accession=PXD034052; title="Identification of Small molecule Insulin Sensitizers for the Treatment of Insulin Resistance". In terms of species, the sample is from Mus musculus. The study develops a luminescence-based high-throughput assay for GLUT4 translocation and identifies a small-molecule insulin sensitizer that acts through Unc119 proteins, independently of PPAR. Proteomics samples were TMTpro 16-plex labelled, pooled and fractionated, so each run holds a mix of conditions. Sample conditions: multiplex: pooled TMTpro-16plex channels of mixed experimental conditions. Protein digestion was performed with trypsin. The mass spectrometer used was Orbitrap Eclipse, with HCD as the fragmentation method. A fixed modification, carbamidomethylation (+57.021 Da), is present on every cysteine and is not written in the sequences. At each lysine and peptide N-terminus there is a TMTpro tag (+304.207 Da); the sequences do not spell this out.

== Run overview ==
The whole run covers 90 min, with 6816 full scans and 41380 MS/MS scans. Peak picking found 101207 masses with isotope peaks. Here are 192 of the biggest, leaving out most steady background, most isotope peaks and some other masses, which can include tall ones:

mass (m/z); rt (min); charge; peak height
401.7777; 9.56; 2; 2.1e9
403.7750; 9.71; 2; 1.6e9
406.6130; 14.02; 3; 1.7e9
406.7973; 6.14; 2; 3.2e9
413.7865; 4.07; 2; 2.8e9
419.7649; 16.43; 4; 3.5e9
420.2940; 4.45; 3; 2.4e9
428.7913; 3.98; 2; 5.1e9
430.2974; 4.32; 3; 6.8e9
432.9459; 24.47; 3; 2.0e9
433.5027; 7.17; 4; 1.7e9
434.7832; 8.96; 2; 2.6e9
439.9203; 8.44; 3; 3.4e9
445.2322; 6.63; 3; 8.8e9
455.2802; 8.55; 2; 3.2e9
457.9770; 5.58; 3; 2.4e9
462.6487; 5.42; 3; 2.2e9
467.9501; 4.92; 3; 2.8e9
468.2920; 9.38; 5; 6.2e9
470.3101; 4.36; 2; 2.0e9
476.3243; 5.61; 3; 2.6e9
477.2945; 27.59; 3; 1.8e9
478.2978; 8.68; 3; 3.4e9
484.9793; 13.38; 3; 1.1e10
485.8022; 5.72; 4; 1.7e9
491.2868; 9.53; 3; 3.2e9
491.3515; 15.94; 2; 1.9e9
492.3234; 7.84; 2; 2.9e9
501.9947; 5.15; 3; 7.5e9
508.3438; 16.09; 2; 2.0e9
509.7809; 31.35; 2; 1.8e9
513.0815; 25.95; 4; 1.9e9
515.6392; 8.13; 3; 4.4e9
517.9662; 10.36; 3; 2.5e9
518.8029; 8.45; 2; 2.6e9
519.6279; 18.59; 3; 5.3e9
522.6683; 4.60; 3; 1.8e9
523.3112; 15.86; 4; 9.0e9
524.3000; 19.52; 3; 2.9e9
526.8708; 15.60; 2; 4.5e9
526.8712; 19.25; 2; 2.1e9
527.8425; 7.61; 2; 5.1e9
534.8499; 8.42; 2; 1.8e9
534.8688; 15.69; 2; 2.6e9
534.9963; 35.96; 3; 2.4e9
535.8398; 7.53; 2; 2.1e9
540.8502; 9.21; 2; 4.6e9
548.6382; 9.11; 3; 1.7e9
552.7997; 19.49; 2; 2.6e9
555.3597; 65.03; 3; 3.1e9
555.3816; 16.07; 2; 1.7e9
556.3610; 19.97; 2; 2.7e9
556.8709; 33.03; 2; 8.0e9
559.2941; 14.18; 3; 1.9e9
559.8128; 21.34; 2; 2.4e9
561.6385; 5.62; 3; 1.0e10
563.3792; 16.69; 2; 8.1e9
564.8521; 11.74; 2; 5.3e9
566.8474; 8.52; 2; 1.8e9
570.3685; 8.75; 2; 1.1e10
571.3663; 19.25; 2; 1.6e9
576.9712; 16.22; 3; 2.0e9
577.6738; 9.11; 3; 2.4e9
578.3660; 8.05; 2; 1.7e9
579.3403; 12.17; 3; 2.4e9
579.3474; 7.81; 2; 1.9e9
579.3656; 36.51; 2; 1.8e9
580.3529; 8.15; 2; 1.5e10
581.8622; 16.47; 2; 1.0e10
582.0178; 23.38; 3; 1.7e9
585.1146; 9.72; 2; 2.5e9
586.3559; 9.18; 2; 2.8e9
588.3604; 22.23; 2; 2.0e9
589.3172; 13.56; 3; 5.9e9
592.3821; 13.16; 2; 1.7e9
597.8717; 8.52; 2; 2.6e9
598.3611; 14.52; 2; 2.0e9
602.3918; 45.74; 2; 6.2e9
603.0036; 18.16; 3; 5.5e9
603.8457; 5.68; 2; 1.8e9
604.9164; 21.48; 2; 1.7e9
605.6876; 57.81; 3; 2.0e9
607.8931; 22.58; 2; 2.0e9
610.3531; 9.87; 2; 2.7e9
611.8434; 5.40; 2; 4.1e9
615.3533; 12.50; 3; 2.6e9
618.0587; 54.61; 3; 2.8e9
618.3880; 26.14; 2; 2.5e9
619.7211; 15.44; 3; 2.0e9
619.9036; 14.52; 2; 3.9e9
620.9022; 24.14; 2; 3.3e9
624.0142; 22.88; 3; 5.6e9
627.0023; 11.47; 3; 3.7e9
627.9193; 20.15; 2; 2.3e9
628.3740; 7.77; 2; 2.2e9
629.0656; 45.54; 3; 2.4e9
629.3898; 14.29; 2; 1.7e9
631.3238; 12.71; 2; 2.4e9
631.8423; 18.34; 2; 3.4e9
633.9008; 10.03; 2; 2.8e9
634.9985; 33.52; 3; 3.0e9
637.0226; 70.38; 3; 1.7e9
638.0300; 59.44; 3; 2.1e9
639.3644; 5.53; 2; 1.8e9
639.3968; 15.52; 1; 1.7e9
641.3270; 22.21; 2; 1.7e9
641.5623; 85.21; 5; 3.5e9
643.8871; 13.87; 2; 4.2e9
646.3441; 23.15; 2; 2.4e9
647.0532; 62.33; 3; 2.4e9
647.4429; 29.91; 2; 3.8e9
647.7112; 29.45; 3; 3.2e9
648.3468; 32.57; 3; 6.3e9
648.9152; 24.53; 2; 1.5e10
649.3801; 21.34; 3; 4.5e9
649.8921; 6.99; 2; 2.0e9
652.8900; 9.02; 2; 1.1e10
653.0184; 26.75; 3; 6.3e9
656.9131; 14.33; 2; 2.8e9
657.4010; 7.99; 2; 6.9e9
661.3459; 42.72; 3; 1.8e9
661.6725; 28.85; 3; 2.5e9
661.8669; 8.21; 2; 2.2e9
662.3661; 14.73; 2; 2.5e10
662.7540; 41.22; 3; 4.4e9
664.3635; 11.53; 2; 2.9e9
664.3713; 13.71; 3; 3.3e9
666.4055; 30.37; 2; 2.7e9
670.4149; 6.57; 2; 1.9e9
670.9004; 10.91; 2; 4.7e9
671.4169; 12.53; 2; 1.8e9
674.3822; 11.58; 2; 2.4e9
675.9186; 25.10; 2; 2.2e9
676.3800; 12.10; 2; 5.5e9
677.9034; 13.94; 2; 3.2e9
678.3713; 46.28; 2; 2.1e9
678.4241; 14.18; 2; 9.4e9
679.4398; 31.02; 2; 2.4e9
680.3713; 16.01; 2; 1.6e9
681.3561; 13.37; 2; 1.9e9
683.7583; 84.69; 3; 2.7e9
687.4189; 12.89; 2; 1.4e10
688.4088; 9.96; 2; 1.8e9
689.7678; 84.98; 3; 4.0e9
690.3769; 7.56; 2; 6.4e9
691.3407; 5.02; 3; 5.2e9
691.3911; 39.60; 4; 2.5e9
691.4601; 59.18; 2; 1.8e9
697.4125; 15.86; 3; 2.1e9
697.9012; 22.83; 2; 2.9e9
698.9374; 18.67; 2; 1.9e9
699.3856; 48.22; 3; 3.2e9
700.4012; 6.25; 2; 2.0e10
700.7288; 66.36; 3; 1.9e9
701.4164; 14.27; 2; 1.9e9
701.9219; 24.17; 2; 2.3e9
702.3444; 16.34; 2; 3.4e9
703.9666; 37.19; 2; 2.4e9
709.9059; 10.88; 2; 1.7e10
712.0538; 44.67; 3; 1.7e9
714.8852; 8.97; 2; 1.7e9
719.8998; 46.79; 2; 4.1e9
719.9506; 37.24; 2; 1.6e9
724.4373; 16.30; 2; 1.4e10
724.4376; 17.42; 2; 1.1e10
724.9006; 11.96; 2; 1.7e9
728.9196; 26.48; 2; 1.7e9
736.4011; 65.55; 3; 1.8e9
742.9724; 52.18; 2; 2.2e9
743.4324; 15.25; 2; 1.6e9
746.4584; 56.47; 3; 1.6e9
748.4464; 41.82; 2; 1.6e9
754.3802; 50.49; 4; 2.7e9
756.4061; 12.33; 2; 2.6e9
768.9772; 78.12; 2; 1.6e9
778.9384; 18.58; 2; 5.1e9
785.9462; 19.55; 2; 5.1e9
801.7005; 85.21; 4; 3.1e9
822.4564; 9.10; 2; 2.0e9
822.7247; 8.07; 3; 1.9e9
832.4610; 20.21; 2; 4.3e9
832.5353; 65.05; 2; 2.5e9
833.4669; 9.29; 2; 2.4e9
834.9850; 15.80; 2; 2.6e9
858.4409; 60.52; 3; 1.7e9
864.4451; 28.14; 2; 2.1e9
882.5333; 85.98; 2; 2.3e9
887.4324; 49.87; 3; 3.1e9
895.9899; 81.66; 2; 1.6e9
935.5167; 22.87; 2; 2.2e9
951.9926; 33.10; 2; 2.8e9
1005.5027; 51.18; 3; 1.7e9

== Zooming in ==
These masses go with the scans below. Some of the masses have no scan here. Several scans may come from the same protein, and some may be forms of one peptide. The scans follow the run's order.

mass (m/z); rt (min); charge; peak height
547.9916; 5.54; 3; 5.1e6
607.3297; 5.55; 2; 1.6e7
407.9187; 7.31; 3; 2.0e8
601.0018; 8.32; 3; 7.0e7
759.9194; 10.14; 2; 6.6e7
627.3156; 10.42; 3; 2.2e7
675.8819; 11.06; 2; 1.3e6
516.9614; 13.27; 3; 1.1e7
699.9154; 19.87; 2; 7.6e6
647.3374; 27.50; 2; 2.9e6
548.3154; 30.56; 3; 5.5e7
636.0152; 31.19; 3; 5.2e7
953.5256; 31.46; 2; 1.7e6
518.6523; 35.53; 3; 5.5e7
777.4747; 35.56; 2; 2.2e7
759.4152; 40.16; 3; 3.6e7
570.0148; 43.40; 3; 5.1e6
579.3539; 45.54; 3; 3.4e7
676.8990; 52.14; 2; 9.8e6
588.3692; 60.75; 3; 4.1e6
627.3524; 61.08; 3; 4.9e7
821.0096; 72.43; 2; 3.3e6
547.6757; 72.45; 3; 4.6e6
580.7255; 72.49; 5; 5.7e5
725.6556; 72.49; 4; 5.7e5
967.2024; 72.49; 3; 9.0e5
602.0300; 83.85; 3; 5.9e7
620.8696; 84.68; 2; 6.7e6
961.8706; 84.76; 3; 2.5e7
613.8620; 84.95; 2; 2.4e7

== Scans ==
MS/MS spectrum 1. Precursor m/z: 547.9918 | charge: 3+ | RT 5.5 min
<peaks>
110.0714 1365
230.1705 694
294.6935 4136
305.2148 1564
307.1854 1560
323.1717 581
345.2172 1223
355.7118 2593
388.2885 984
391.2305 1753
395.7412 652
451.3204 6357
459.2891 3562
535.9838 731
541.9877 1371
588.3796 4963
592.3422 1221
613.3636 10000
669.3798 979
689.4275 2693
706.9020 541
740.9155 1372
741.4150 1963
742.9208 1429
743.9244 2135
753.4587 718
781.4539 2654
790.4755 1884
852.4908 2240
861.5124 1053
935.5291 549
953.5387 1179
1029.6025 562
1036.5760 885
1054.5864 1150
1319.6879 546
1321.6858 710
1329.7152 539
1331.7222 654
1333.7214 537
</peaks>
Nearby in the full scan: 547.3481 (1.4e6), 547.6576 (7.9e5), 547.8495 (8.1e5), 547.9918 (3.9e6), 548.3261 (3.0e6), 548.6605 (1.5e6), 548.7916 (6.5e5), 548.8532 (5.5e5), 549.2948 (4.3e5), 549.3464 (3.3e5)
Peptide call: PGPGPAATTHK (confidence 99%)
Assigned peaks: 451.3204 [y1] | 588.3796 [y2] | 294.6935 [y2++] | 689.4275 [y3] | 345.2172 [y3++] | 790.4755 [y4] | 395.7412 [y4++] | 861.5124 [y5] | 1029.6025 [y7] | 592.3422 [y9++] | 459.2891 [b2] | 613.3636 [b4] | 781.4539 [b6] | 852.4908 [b7] | 953.5387 [b8] | 1054.5864 [b9] | 935.5291 [b8-H2O] | 1036.5760 [b9-H2O] | 753.4587 [a6] | 541.9877 [precursor-H2O+++] | 323.1717 [internal-PGPA] | 110.0714 [imm(H)] | 305.2148 [intact tag]

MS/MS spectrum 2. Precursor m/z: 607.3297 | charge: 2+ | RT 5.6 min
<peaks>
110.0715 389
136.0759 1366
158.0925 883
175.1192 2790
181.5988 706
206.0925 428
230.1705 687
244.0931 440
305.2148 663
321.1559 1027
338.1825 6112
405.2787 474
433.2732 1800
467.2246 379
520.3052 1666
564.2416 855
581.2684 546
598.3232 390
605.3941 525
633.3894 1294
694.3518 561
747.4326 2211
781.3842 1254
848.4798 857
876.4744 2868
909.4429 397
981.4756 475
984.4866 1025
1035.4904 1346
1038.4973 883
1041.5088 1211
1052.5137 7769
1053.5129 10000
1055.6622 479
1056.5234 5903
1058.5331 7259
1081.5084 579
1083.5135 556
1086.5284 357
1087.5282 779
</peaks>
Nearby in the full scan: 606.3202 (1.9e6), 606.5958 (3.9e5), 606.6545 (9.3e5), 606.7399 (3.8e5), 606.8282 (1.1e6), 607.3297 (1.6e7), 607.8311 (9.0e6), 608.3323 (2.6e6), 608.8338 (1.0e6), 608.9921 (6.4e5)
Peptide call: QSLNEYR (confidence 99%)
Assigned peaks: 175.1192 [y1] | 338.1825 [y2] | 467.2246 [y3] | 581.2684 [y4] | 694.3518 [y5] | 781.3842 [y6] | 433.2732 [b1] | 520.3052 [b2] | 633.3894 [b3] | 747.4326 [b4] | 876.4744 [b5] | 158.0925 [y1-NH3] | 321.1559 [y2-NH3] | 564.2416 [y4-NH3] | 405.2787 [a1] | 605.3941 [a3] | 848.4798 [a5] | 598.3232 [precursor-H2O++] | 136.0759 [imm(Y)] | 305.2148 [intact tag]

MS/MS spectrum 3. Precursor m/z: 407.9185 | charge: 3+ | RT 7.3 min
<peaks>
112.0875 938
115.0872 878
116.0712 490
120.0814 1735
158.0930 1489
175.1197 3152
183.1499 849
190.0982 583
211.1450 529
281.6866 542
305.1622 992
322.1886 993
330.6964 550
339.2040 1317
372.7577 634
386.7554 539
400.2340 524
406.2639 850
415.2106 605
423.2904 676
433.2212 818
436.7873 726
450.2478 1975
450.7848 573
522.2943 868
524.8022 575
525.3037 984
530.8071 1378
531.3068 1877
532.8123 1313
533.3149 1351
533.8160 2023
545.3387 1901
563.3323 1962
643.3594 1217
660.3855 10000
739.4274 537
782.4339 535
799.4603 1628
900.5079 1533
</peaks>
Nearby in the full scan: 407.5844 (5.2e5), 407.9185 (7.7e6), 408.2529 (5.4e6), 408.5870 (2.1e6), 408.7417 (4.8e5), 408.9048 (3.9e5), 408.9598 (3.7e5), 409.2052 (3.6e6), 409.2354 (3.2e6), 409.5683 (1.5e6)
Peptide call: TRPLQFR (confidence 99%)
Assigned peaks: 175.1197 [y1] | 322.1886 [y2] | 450.2478 [y3] | 563.3323 [y4] | 660.3855 [y5] | 330.6964 [y5++] | 406.2639 [b1] | 281.6866 [b2++] | 386.7554 [b4++] | 450.7848 [b5++] | 158.0930 [y1-NH3] | 305.1622 [y2-NH3] | 433.2212 [y3-NH3] | 643.3594 [y5-NH3] | 799.4603 [y6-NH3] | 400.2340 [y6-NH3++] | 545.3387 [b2-NH3] | 183.1499 [internal-PL-CO] | 211.1450 [internal-PL] | 339.2040 [internal-PLQ] | 112.0875 [imm(R-NH3)] | 120.0814 [imm(F)]

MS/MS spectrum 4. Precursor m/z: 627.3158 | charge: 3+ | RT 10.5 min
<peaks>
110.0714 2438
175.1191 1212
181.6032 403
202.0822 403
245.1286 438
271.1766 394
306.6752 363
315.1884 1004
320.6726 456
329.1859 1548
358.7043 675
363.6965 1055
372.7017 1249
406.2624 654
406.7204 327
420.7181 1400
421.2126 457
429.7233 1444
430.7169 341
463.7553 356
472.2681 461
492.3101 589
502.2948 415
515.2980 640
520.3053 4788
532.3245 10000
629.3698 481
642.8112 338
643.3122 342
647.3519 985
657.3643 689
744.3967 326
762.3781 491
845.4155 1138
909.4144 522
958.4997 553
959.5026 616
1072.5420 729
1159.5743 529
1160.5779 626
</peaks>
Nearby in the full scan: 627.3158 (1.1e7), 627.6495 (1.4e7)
Peptide call: TNHSNIM[Oxidation]DDPFIR (confidence 99%)
Assigned peaks: 175.1191 [y1] | 532.3245 [y4] | 647.3519 [y5] | 762.3781 [y6] | 909.4144 [y7] | 406.2624 [b1] | 520.3053 [b2] | 657.3643 [b3] | 329.1859 [b3++] | 744.3967 [b4] | 372.7017 [b4++] | 429.7233 [b5++] | 271.1766 [y2-NH3] | 515.2980 [y4-NH3] | 845.4155 [y7-CH4SO] | 958.4997 [y8-CH4SO] | 1072.5420 [y9-CH4SO] | 1159.5743 [y10-CH4SO] | 502.2948 [b2-H2O] | 320.6726 [b3-NH3++] | 363.6965 [b4-H2O++] | 420.7181 [b5-H2O++] | 421.2126 [b5-NH3++] | 492.3101 [a2] | 629.3698 [a3] | 202.0822 [internal-SN] | 245.1286 [internal-PF] | 110.0714 [imm(H)] | 959.5026 [y8-CH4SO isotope] | 1160.5779 [y10-CH4SO isotope]

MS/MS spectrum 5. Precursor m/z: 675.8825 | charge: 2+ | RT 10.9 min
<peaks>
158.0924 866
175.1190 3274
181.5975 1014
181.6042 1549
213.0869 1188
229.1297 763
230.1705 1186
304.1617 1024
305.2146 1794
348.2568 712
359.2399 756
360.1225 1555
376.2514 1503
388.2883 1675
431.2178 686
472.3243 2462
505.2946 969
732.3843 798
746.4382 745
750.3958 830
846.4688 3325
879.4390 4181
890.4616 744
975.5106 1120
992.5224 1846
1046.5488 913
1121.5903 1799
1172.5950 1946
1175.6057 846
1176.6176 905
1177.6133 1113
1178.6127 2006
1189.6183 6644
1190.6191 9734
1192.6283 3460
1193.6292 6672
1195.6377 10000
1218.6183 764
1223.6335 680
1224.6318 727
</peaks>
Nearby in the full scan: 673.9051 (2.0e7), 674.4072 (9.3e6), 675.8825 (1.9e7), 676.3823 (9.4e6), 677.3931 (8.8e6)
Peptide call: AESGTELLAR (confidence 99%)
Assigned peaks: 175.1190 [y1] | 359.2399 [y3] | 472.3243 [y4] | 846.4688 [y8] | 975.5106 [y9] | 376.2514 [b1] | 505.2946 [b2] | 750.3958 [b5] | 879.4390 [b6] | 992.5224 [b7] | 158.0924 [y1-NH3] | 229.1297 [y2-NH3] | 732.3843 [b5-H2O] | 348.2568 [a1] | 305.2146 [intact tag]

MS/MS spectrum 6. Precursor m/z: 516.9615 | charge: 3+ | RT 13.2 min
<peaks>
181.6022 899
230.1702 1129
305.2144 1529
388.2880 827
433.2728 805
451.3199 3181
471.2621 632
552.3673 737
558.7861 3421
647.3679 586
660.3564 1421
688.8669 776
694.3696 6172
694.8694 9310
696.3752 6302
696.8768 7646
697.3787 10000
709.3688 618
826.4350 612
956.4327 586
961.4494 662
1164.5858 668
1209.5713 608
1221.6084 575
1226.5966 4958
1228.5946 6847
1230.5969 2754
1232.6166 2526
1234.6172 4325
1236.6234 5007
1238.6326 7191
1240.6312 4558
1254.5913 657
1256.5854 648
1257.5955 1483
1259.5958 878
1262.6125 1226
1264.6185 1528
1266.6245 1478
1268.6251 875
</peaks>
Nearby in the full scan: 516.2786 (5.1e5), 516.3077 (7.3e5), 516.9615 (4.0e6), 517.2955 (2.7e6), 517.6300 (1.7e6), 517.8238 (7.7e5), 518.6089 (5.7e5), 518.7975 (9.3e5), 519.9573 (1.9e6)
Peptide call: no confident match

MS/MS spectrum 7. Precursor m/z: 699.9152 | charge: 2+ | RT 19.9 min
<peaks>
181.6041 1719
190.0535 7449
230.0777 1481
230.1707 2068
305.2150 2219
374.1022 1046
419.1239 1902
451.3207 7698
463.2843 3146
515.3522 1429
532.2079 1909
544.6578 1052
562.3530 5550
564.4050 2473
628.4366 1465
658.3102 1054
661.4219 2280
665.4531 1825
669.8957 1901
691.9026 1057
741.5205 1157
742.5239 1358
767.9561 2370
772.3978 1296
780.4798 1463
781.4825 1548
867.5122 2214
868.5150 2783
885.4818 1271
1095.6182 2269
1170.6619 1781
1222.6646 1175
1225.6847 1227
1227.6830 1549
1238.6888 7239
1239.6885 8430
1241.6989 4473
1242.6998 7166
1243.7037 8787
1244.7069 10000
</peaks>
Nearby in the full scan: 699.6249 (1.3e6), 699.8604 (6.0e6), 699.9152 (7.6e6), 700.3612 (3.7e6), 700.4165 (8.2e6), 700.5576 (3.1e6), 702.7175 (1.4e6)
Peptide call: PLLLHTGMGR (confidence 60%)
Assigned peaks: 658.3102 [y6] | 515.3522 [b2] | 628.4366 [b3] | 741.5205 [b4] | 305.2150 [intact tag]

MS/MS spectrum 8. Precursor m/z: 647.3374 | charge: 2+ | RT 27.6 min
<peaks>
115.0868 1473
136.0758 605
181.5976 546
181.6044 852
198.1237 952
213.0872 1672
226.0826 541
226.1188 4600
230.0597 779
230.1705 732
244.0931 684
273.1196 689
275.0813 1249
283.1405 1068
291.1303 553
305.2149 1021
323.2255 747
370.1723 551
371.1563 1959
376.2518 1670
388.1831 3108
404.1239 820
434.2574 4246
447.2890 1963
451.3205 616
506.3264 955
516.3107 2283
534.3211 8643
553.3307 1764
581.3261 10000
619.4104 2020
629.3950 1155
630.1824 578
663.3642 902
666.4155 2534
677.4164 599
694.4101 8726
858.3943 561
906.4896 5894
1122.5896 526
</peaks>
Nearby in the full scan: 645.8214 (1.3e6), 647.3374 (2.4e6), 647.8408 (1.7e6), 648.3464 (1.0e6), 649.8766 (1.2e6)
Peptide call: EFIPDPQGS (confidence 99%)
Assigned peaks: 291.1303 [y3] | 388.1831 [y4] | 434.2574 [b1] | 581.3261 [b2] | 694.4101 [b3] | 906.4896 [b5] | 273.1196 [y3-H2O] | 370.1723 [y4-H2O] | 371.1563 [y4-NH3] | 553.3307 [a2] | 666.4155 [a3] | 198.1237 [internal-PQ-CO] | 213.0872 [internal-PD] | 226.1188 [internal-PQ] | 283.1405 [internal-PQG] | 305.2149 [intact tag]

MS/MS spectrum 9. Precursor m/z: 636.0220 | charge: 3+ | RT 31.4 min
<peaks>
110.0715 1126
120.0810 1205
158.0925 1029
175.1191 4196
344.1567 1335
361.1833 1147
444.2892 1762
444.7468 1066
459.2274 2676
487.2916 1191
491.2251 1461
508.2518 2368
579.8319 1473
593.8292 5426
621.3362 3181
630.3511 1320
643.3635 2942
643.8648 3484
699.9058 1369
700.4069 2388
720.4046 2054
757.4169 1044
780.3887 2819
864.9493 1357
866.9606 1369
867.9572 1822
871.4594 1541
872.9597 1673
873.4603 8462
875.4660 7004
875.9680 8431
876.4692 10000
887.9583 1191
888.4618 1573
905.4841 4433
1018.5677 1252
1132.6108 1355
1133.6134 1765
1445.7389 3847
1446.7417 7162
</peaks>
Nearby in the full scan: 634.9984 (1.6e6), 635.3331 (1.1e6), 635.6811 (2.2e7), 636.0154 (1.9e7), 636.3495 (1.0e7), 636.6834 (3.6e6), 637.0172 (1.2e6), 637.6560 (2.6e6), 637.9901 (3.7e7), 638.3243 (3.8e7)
Peptide call: RPSENLGQVLFGER (confidence 99%)
Assigned peaks: 175.1191 [y1] | 361.1833 [y3] | 508.2518 [y4] | 621.3362 [y5] | 720.4046 [y6] | 905.4841 [y8] | 1018.5677 [y9] | 1132.6108 [y10] | 1445.7389 [y13] | 444.7468 [b5++] | 593.8292 [b8++] | 643.3635 [b9++] | 699.9058 [b10++] | 158.0925 [y1-NH3] | 344.1567 [y3-NH3] | 491.2251 [y4-NH3] | 888.4618 [y8-NH3] | 757.4169 [b4-NH3] | 871.4594 [b5-NH3] | 630.3511 [precursor-NH3+++] | 120.0810 [imm(F)] | 643.8648 [b9++ isotope] | 1133.6134 [y10 isotope]

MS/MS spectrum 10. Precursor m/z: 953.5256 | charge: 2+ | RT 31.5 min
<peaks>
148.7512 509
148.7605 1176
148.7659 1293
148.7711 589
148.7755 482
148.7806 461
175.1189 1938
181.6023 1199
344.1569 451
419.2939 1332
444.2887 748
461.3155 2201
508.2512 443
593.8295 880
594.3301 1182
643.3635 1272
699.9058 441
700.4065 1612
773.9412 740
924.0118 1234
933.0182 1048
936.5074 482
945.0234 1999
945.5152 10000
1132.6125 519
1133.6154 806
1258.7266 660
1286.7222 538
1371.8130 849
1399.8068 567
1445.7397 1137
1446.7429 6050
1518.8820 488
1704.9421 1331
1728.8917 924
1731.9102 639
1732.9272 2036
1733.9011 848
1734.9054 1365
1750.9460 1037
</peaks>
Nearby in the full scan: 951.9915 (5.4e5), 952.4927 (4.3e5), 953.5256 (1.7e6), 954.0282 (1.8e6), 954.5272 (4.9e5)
The same neutral mass as scan 9, in a different charge state and at about the same time. The peaks in common include scan 9's b8++, b9++, b10++, y1, y4, y10 and y13.
Peptide call: RPSENLGQVLFGER (confidence 90%)
Assigned peaks: 175.1189 [y1] | 508.2512 [y4] | 1132.6125 [y10] | 1445.7397 [y13] | 461.3155 [b1] | 593.8295 [b8++] | 643.3635 [b9++] | 699.9058 [b10++] | 344.1569 [y3-NH3] | 945.0234 [precursor-NH3++] | 594.3301 [b8++ isotope]

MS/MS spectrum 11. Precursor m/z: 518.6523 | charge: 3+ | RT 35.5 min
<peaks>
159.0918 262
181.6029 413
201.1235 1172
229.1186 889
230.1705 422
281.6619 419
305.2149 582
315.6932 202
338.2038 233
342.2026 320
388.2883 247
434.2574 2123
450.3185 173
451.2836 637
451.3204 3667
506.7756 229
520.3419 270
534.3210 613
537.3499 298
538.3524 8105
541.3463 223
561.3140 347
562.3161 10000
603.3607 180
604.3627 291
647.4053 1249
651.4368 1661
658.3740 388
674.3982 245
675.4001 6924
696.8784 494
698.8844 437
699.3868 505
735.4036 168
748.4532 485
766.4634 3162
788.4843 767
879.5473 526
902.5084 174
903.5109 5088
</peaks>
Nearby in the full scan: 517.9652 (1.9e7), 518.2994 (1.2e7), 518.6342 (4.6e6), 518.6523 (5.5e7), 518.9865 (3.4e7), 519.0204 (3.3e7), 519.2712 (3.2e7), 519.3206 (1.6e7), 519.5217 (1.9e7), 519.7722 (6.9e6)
Peptide call: EQILDLSK (confidence 99%)
Assigned peaks: 451.3204 [y1] | 538.3524 [y2] | 651.4368 [y3] | 766.4634 [y4] | 879.5473 [y5] | 434.2574 [b1] | 562.3161 [b2] | 675.4001 [b3] | 788.4843 [b4] | 903.5109 [b5] | 520.3419 [y2-H2O] | 748.4532 [y4-H2O] | 658.3740 [b3-NH3] | 534.3210 [a2] | 647.4053 [a3] | 201.1235 [internal-LS] | 229.1186 [internal-LD] | 342.2026 [internal-ILD] | 305.2149 [intact tag]

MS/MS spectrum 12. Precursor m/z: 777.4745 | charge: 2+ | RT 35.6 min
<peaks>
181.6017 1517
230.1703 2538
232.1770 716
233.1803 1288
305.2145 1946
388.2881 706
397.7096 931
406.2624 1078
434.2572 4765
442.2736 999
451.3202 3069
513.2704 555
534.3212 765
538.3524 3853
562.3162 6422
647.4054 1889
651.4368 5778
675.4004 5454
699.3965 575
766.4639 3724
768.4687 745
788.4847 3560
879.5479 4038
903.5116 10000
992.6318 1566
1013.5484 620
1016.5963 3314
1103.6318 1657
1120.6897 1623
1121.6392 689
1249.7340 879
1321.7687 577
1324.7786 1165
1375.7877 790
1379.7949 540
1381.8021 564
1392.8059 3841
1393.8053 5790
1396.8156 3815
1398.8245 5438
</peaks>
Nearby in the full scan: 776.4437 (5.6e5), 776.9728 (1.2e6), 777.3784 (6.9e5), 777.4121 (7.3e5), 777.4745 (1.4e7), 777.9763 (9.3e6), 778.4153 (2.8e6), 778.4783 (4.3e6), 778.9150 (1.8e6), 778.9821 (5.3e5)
The same neutral mass as scan 11, in a different charge state and at about the same time. Recurring here: that scan's b3, b4, b5, y1, y2, y3, y4 and y5.
Peptide call: EQILDLSK (confidence 99%)
Assigned peaks: 451.3202 [y1] | 538.3524 [y2] | 651.4368 [y3] | 766.4639 [y4] | 879.5479 [y5] | 992.6318 [y6] | 1120.6897 [y7] | 434.2572 [b1] | 562.3162 [b2] | 675.4004 [b3] | 788.4847 [b4] | 903.5116 [b5] | 1016.5963 [b6] | 1103.6318 [b7] | 406.2624 [a1] | 534.3212 [a2] | 647.4054 [a3] | 768.4687 [precursor-H2O++] | 305.2145 [intact tag]

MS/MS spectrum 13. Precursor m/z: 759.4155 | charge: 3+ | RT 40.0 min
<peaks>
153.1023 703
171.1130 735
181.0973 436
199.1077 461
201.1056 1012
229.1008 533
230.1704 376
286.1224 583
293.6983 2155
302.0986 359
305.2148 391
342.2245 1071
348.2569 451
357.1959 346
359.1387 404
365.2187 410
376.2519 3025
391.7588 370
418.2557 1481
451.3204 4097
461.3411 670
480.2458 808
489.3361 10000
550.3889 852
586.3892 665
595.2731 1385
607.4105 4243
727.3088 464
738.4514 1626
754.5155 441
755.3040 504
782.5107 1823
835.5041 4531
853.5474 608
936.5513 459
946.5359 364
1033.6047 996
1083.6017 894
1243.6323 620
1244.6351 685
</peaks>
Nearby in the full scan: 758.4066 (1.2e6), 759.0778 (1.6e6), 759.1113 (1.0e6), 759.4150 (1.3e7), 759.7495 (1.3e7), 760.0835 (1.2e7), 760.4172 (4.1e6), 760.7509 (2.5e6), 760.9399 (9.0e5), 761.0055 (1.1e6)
Peptide call: ALPPVADDCPTPMGVK (confidence 99%)
Assigned peaks: 451.3204 [y1] | 550.3889 [y2] | 607.4105 [y3] | 738.4514 [y4] | 835.5041 [y5] | 418.2557 [y5++] | 936.5513 [y6] | 1033.6047 [y7] | 376.2519 [b1] | 489.3361 [b2] | 586.3892 [b3] | 782.5107 [b5] | 853.5474 [b6] | 1083.6017 [b8] | 1243.6323 [b9] | 348.2569 [a1] | 461.3411 [a2] | 754.5155 [a5] | 171.1130 [internal-VA] | 181.0973 [internal-PT-H2O] | 199.1077 [internal-PT] | 201.1056 [internal-PM-CO] | 229.1008 [internal-PM] | 286.1224 [internal-PMG] | 302.0986 [internal-ADD] | 359.1387 [internal-CPT] | 365.2187 [internal-PPVA] | 480.2458 [internal-PPVAD] | 595.2731 [internal-PPVADD] | 305.2148 [intact tag] | 1244.6351 [b9 isotope]

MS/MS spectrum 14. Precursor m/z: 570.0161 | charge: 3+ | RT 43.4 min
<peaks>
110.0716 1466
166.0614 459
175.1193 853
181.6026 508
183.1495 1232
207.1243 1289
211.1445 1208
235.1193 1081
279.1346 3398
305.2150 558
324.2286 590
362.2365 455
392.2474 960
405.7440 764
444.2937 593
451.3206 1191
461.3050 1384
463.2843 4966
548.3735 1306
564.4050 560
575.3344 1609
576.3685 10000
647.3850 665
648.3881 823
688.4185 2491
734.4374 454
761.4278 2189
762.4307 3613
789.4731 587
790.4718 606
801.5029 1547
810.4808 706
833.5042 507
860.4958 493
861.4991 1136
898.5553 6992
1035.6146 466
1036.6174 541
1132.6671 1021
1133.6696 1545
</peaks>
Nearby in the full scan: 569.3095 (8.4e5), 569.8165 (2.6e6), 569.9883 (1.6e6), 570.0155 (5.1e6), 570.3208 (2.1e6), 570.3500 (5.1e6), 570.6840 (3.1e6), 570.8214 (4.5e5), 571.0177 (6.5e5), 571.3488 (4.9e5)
Peptide call: SAIPHPLIMGVIR (confidence 99%)
Assigned peaks: 175.1193 [y1] | 444.2937 [y4] | 575.3344 [y5] | 688.4185 [y6] | 801.5029 [y7] | 898.5553 [y8] | 1035.6146 [y9] | 1132.6671 [y10] | 392.2474 [b1] | 463.2843 [b2] | 576.3685 [b3] | 810.4808 [b5] | 405.7440 [b5++] | 548.3735 [a3] | 183.1495 [internal-IP-CO] | 207.1243 [internal-PH-CO] | 211.1445 [internal-IP] | 235.1193 [internal-PH] | 324.2286 [internal-PLI] | 110.0716 [imm(H)] | 305.2150 [intact tag] | 1036.6174 [y9 isotope]

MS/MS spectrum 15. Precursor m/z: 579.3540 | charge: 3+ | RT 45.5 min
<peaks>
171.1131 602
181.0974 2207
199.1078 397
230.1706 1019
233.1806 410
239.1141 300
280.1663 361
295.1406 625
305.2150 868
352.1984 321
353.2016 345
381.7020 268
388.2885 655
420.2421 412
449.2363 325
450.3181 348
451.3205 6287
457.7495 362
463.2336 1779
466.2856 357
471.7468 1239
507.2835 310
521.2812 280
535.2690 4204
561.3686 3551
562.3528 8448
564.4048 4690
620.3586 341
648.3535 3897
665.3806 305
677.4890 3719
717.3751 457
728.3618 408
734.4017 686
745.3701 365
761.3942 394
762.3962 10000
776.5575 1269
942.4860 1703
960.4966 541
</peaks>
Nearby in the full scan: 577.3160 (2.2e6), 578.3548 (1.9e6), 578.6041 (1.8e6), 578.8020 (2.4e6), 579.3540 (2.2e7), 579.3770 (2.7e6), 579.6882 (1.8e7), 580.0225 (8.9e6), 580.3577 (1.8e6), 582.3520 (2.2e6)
Peptide call: DDINPTVLIK (confidence 99%)
Assigned peaks: 451.3205 [y1] | 564.4048 [y2] | 677.4890 [y3] | 776.5575 [y4] | 420.2421 [b1] | 535.2690 [b2] | 648.3535 [b3] | 762.3962 [b4] | 960.4966 [b6] | 745.3701 [b4-NH3] | 942.4860 [b6-H2O] | 620.3586 [a3] | 734.4017 [a4] | 171.1131 [internal-PT-CO] | 181.0974 [internal-PT-H2O] | 199.1078 [internal-PT] | 305.2150 [intact tag]

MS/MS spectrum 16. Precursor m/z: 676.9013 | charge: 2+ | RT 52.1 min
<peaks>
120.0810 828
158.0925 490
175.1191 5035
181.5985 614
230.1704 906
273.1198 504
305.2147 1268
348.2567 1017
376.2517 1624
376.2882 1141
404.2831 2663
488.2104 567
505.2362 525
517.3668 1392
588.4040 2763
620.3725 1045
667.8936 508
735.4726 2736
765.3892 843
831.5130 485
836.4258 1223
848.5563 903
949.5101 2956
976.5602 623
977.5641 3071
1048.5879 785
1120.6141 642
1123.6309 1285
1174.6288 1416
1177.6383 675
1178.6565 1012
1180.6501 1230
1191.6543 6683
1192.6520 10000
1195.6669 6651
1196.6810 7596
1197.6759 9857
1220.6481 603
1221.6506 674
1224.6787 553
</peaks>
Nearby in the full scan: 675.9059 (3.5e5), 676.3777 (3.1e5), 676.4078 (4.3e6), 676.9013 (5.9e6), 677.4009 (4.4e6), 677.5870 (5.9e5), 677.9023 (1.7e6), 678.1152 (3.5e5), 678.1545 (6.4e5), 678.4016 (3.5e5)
Peptide call: VLAFLSQDR (confidence 90%)
Assigned peaks: 175.1191 [y1] | 505.2362 [y4] | 765.3892 [y6] | 836.4258 [y7] | 949.5101 [y8] | 404.2831 [b1] | 517.3668 [b2] | 588.4040 [b3] | 735.4726 [b4] | 848.5563 [b5] | 158.0925 [y1-NH3] | 273.1198 [y2-NH3] | 488.2104 [y4-NH3] | 376.2882 [a1] | 667.8936 [precursor-H2O++] | 120.0810 [imm(F)] | 305.2147 [intact tag]

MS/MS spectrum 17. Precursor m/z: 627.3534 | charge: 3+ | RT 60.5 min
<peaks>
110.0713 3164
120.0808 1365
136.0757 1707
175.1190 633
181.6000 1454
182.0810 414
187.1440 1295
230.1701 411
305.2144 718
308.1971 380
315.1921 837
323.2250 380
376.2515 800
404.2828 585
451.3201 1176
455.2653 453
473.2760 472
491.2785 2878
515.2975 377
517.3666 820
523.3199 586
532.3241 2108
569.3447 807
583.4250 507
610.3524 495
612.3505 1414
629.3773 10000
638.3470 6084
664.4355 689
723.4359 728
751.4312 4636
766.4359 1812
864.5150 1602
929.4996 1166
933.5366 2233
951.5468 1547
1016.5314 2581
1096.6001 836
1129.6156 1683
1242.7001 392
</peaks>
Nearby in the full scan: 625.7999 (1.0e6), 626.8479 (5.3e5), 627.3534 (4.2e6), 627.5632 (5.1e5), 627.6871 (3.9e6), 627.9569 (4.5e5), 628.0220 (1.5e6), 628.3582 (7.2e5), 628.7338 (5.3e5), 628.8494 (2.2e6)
Peptide call: ADFILSYHPPIFR (confidence 99%)
Assigned peaks: 175.1190 [y1] | 532.3241 [y4] | 629.3773 [y5] | 315.1921 [y5++] | 766.4359 [y6] | 929.4996 [y7] | 1016.5314 [y8] | 1129.6156 [y9] | 1242.7001 [y10] | 376.2515 [b1] | 491.2785 [b2] | 638.3470 [b3] | 751.4312 [b4] | 864.5150 [b5] | 951.5468 [b6] | 515.2975 [y4-NH3] | 612.3505 [y5-NH3] | 933.5366 [b6-H2O] | 1096.6001 [b7-H2O] | 610.3524 [a3] | 723.4359 [a4] | 308.1971 [internal-PPI] | 455.2653 [internal-PPIF] | 110.0713 [imm(H)] | 120.0808 [imm(F)] | 136.0757 [imm(Y)] | 305.2144 [intact tag]

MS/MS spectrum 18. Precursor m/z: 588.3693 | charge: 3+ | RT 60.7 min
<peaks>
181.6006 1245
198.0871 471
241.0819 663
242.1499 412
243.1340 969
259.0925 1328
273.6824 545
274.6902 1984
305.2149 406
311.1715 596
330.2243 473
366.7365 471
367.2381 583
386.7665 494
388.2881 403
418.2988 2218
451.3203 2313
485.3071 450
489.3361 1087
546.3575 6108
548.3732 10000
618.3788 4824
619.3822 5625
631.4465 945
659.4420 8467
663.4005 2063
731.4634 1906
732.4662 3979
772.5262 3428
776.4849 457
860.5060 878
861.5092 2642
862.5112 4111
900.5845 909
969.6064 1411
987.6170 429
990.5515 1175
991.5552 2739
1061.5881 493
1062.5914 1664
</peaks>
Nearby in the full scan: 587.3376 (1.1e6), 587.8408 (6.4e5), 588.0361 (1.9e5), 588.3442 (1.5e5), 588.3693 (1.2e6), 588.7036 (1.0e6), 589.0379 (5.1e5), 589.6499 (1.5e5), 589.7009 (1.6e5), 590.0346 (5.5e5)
Peptide call: LQLLESGAVPK (confidence 99%)
Assigned peaks: 451.3203 [y1] | 548.3732 [y2] | 274.6902 [y2++] | 418.2988 [b1] | 546.3575 [b2] | 659.4420 [b3] | 772.5262 [b4] | 631.4465 [a3] | 242.1499 [internal-QL] | 243.1340 [internal-LE] | 305.2149 [intact tag]

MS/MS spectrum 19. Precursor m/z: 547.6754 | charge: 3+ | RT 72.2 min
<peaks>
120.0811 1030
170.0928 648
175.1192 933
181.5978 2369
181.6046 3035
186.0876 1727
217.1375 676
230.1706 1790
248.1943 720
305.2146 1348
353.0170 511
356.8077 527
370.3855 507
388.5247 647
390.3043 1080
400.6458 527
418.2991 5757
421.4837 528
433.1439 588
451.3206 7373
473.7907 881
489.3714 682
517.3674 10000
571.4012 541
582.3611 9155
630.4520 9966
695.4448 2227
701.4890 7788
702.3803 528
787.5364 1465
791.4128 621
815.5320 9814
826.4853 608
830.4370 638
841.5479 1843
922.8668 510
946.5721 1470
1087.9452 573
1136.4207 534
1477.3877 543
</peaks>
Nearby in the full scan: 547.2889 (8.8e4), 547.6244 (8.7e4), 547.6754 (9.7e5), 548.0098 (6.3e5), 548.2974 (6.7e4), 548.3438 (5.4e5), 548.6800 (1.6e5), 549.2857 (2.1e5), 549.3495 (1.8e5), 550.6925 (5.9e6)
Peptide call: LVLANMLMK (confidence 99%)
Assigned peaks: 451.3206 [y1] | 582.3611 [y2] | 695.4448 [y3] | 826.4853 [y4] | 418.2991 [b1] | 517.3674 [b2] | 630.4520 [b3] | 701.4890 [b4] | 815.5320 [b5] | 946.5721 [b6] | 390.3043 [a1] | 489.3714 [a2] | 787.5364 [a5] | 186.0876 [internal-AN] | 305.2146 [intact tag]

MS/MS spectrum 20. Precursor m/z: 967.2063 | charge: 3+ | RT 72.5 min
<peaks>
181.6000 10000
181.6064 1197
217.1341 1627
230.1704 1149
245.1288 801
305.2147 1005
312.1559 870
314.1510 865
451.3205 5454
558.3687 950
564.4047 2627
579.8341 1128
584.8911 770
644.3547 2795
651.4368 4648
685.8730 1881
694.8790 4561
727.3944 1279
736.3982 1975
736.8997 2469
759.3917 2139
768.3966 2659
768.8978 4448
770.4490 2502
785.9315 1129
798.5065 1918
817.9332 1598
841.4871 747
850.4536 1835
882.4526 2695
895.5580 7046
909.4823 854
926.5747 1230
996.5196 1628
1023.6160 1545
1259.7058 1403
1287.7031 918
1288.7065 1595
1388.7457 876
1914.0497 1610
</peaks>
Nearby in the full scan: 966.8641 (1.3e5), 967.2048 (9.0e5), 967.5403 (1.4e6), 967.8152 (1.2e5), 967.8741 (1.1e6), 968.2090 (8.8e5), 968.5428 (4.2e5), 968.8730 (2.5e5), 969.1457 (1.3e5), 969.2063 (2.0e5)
Peptide call: PRPDAIFGETM[Oxidation]VELGAPFSLK (confidence 99%)
Assigned peaks: 451.3205 [y1] | 564.4047 [y2] | 651.4368 [y3] | 798.5065 [y4] | 895.5580 [y5] | 1023.6160 [y7] | 558.3687 [b2] | 770.4490 [b4] | 841.4871 [b5] | 579.8341 [b8++] | 1287.7031 [b9] | 644.3547 [b9++] | 1388.7457 [b10] | 694.8790 [b10++] | 768.3966 [b11++] | 817.9332 [b12++] | 882.4526 [b13++] | 685.8730 [b10-H2O++] | 759.3917 [b11-H2O++] | 1259.7058 [a9] | 217.1341 [internal-PF-CO] | 245.1288 [internal-PF] | 305.2147 [intact tag] | 768.8978 [b11++ isotope]

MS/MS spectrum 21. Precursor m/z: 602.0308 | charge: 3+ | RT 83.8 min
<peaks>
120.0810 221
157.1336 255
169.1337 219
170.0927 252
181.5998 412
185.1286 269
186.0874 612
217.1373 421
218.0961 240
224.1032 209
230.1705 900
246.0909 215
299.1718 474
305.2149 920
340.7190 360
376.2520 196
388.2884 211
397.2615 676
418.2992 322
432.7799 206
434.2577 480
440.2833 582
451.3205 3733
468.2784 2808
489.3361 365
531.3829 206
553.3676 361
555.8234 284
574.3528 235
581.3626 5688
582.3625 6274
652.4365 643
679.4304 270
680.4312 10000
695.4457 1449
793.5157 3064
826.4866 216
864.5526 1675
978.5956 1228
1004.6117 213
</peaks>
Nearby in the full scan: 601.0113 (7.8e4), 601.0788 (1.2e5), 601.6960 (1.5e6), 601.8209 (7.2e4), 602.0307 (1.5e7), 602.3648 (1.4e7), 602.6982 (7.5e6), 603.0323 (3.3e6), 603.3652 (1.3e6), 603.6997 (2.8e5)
Relative to scan 19, this peptide measures about 163.07 Da heavier. Shared peaks include scan 19's y1, y2, y3 and y4. Shifted by that mass: that scan's b1 to 581.3626 (b2 here), b2 to 680.4312 (b3 here), b3 to 793.5157 (b4 here), b4 to 864.5526 (b5 here), b5 to 978.5956 (b6 here).
Peptide call: YLVLANMLMK (confidence 99%)
Assigned peaks: 451.3205 [y1] | 582.3625 [y2] | 695.4457 [y3] | 826.4866 [y4] | 468.2784 [b1] | 581.3626 [b2] | 680.4312 [b3] | 793.5157 [b4] | 864.5526 [b5] | 978.5956 [b6] | 440.2833 [a1] | 553.3676 [a2] | 652.4365 [a3] | 157.1336 [internal-LA-CO] | 185.1286 [internal-LA] | 186.0874 [internal-AN] | 218.0961 [internal-NM-CO] | 246.0909 [internal-NM] | 299.1718 [internal-LAN] | 305.2149 [intact tag]

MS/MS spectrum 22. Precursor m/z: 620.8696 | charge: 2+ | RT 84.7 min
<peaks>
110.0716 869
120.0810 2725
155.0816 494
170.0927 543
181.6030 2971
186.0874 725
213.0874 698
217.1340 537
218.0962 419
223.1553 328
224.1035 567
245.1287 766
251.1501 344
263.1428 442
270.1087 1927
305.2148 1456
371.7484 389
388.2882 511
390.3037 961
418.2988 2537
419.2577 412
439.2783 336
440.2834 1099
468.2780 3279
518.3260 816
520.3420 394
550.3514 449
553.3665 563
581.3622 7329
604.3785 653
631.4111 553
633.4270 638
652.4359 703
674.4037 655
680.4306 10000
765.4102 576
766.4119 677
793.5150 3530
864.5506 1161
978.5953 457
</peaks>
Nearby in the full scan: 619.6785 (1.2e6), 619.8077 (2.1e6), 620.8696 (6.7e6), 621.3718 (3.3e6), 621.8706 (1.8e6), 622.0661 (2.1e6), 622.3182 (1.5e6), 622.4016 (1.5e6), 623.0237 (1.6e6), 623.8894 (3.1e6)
Against scan 21, the neutral mass is about 563.35 Da lighter. Recurring here: that scan's b1, b2, b3, b4, b5 and b6. Moved by the same mass: that scan's y4 to 263.1428 (y2 here).
Peptide call: YLVLANML (confidence 98%)
Assigned peaks: 263.1428 [y2] | 468.2780 [b1] | 581.3622 [b2] | 680.4306 [b3] | 793.5150 [b4] | 864.5506 [b5] | 978.5953 [b6] | 440.2834 [a1] | 553.3665 [a2] | 652.4359 [a3] | 186.0874 [internal-AN] | 305.2148 [intact tag]

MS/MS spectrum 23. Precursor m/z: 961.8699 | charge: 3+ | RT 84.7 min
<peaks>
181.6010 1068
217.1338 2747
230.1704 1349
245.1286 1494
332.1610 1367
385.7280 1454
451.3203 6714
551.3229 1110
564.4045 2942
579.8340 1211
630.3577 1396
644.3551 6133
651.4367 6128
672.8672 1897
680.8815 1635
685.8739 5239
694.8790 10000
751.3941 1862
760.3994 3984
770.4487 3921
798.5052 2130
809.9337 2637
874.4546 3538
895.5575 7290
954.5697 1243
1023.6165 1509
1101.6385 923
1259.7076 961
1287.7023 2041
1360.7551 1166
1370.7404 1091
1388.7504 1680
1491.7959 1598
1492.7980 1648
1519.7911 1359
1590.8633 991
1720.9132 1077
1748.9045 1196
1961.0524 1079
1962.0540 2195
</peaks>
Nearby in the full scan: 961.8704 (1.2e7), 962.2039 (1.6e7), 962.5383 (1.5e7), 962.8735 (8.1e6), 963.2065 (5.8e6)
Against scan 20, this peptide measures about 16.01 Da lighter. Recurring here: scan 20's b10, b10++, y1, y2, y3, y4, y5 and y7. Shifted by that mass, divided by the ion's charge: scan 20's b11++ to 760.3994, b12++ to 809.9337, b13++ to 874.4546.
Peptide call: PRPDAIFGETMVELGAPFSLK (confidence 99%)
Assigned peaks: 451.3203 [y1] | 564.4045 [y2] | 651.4367 [y3] | 798.5052 [y4] | 895.5575 [y5] | 1023.6165 [y7] | 770.4487 [b4] | 385.7280 [b4++] | 954.5697 [b6] | 1101.6385 [b7] | 551.3229 [b7++] | 579.8340 [b8++] | 1287.7023 [b9] | 644.3551 [b9++] | 1388.7504 [b10] | 694.8790 [b10++] | 1519.7911 [b11] | 760.3994 [b11++] | 809.9337 [b12++] | 874.4546 [b13++] | 1370.7404 [b10-H2O] | 685.8739 [b10-H2O++] | 751.3941 [b11-H2O++] | 1259.7076 [a9] | 1360.7551 [a10] | 1491.7959 [a11] | 217.1338 [internal-PF-CO] | 245.1286 [internal-PF] | 332.1610 [internal-PFS] | 1492.7980 [a11 isotope]

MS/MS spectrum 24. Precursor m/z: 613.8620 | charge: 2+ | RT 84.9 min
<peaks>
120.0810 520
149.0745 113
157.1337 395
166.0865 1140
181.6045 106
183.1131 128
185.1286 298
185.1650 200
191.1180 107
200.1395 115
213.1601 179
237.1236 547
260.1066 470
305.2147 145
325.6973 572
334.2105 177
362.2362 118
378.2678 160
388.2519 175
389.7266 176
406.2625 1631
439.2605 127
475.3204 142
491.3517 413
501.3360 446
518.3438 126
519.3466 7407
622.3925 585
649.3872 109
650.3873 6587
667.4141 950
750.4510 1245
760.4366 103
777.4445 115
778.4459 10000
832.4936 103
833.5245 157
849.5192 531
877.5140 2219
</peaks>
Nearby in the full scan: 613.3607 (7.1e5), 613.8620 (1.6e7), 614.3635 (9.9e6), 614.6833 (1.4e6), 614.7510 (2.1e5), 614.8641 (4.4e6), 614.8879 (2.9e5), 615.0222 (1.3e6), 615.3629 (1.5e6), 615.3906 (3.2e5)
Peptide call: TLMQVLAF (confidence 99%)
Assigned peaks: 166.0865 [y1] | 237.1236 [y2] | 406.2625 [b1] | 519.3466 [b2] | 650.3873 [b3] | 778.4459 [b4] | 877.5140 [b5] | 501.3360 [b2-H2O] | 760.4366 [b4-H2O] | 378.2678 [a1] | 491.3517 [a2] | 622.3925 [a3] | 750.4510 [a4] | 849.5192 [a5] | 157.1337 [internal-LA-CO] | 185.1286 [internal-LA] | 185.1650 [internal-VL-CO] | 213.1601 [internal-VL] | 260.1066 [internal-MQ] | 120.0810 [imm(F)] | 305.2147 [intact tag]

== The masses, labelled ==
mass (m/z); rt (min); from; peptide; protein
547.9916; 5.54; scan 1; PGPGPAATTHK; Spast
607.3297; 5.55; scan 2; QSLNEYR; Ptgs2
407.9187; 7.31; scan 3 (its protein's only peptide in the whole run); TRPLQFR; Aldh3a1 (rests on one peptide)
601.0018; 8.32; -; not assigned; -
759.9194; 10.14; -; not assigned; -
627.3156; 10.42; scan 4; TNHSNIM[Oxidation]DDPFIR; Cops2
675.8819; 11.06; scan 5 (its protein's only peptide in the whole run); AESGTELLAR; Xrcc2 (rests on one peptide)
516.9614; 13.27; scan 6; not assigned; -
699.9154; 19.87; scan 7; PLLLHTGMGR (uncertain); Nif3l1, if the peptide is right
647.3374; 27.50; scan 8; EFIPDPQGS; Ptgs2
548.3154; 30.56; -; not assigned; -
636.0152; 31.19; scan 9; RPSENLGQVLFGER; Tm9sf2
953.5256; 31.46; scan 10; RPSENLGQVLFGER; Tm9sf2
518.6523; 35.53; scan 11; EQILDLSK; Mgat5 (or a close relative)
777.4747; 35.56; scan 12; EQILDLSK; Mgat5 (or a close relative)
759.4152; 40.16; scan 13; ALPPVADDCPTPMGVK; Ptgs2
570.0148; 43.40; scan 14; SAIPHPLIMGVIR; Cops2
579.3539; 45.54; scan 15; DDINPTVLIK; Ptgs2
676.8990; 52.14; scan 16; VLAFLSQDR; Nif3l1
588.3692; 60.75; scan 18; LQLLESGAVPK; Spast
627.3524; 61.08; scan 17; ADFILSYHPPIFR; Nif3l1
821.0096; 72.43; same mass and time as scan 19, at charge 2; LVLANMLMK; Cops2
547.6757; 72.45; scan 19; LVLANMLMK; Cops2
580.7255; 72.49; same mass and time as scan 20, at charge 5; PRPDAIFGETM[Oxidation]VELGAPFSLK; Ptgs2
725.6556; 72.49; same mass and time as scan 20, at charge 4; PRPDAIFGETM[Oxidation]VELGAPFSLK; Ptgs2
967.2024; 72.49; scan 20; PRPDAIFGETM[Oxidation]VELGAPFSLK; Ptgs2
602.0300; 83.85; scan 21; YLVLANMLMK; Cops2
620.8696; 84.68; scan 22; YLVLANML; Cops2
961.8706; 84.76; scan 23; PRPDAIFGETMVELGAPFSLK; Ptgs2
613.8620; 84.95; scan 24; TLMQVLAF; Nif3l1

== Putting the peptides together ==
- Scans 1 and 18: 2 peptides of Spastin (Spast, A0A3B2WC92). These scans cover residues 189-199 and 245-255 of its 581 residues.
- Scans 2, 8, 13, 15, 20 and 23: 5 peptides of Prostaglandin G/H synthase 2 (Ptgs2, Q05769). These scans cover residues 137-152, 172-180, 447-453, 498-518 and 589-598 of its 604 residues.
- Scans 4, 14, 19, 21 and 22: 5 peptides of COP9 signalosome complex subunit 2 (Cops2, P61202). These scans cover residues 226-238, 279-288 and 332-344 of its 443 residues.
- Scans 16, 17 and 24: 3 peptides of NIF3-like protein 1 (Nif3l1, Q9EQ80). These scans cover residues 85-97 and 216-228 of its 376 residues. Scan 7 may belong here too.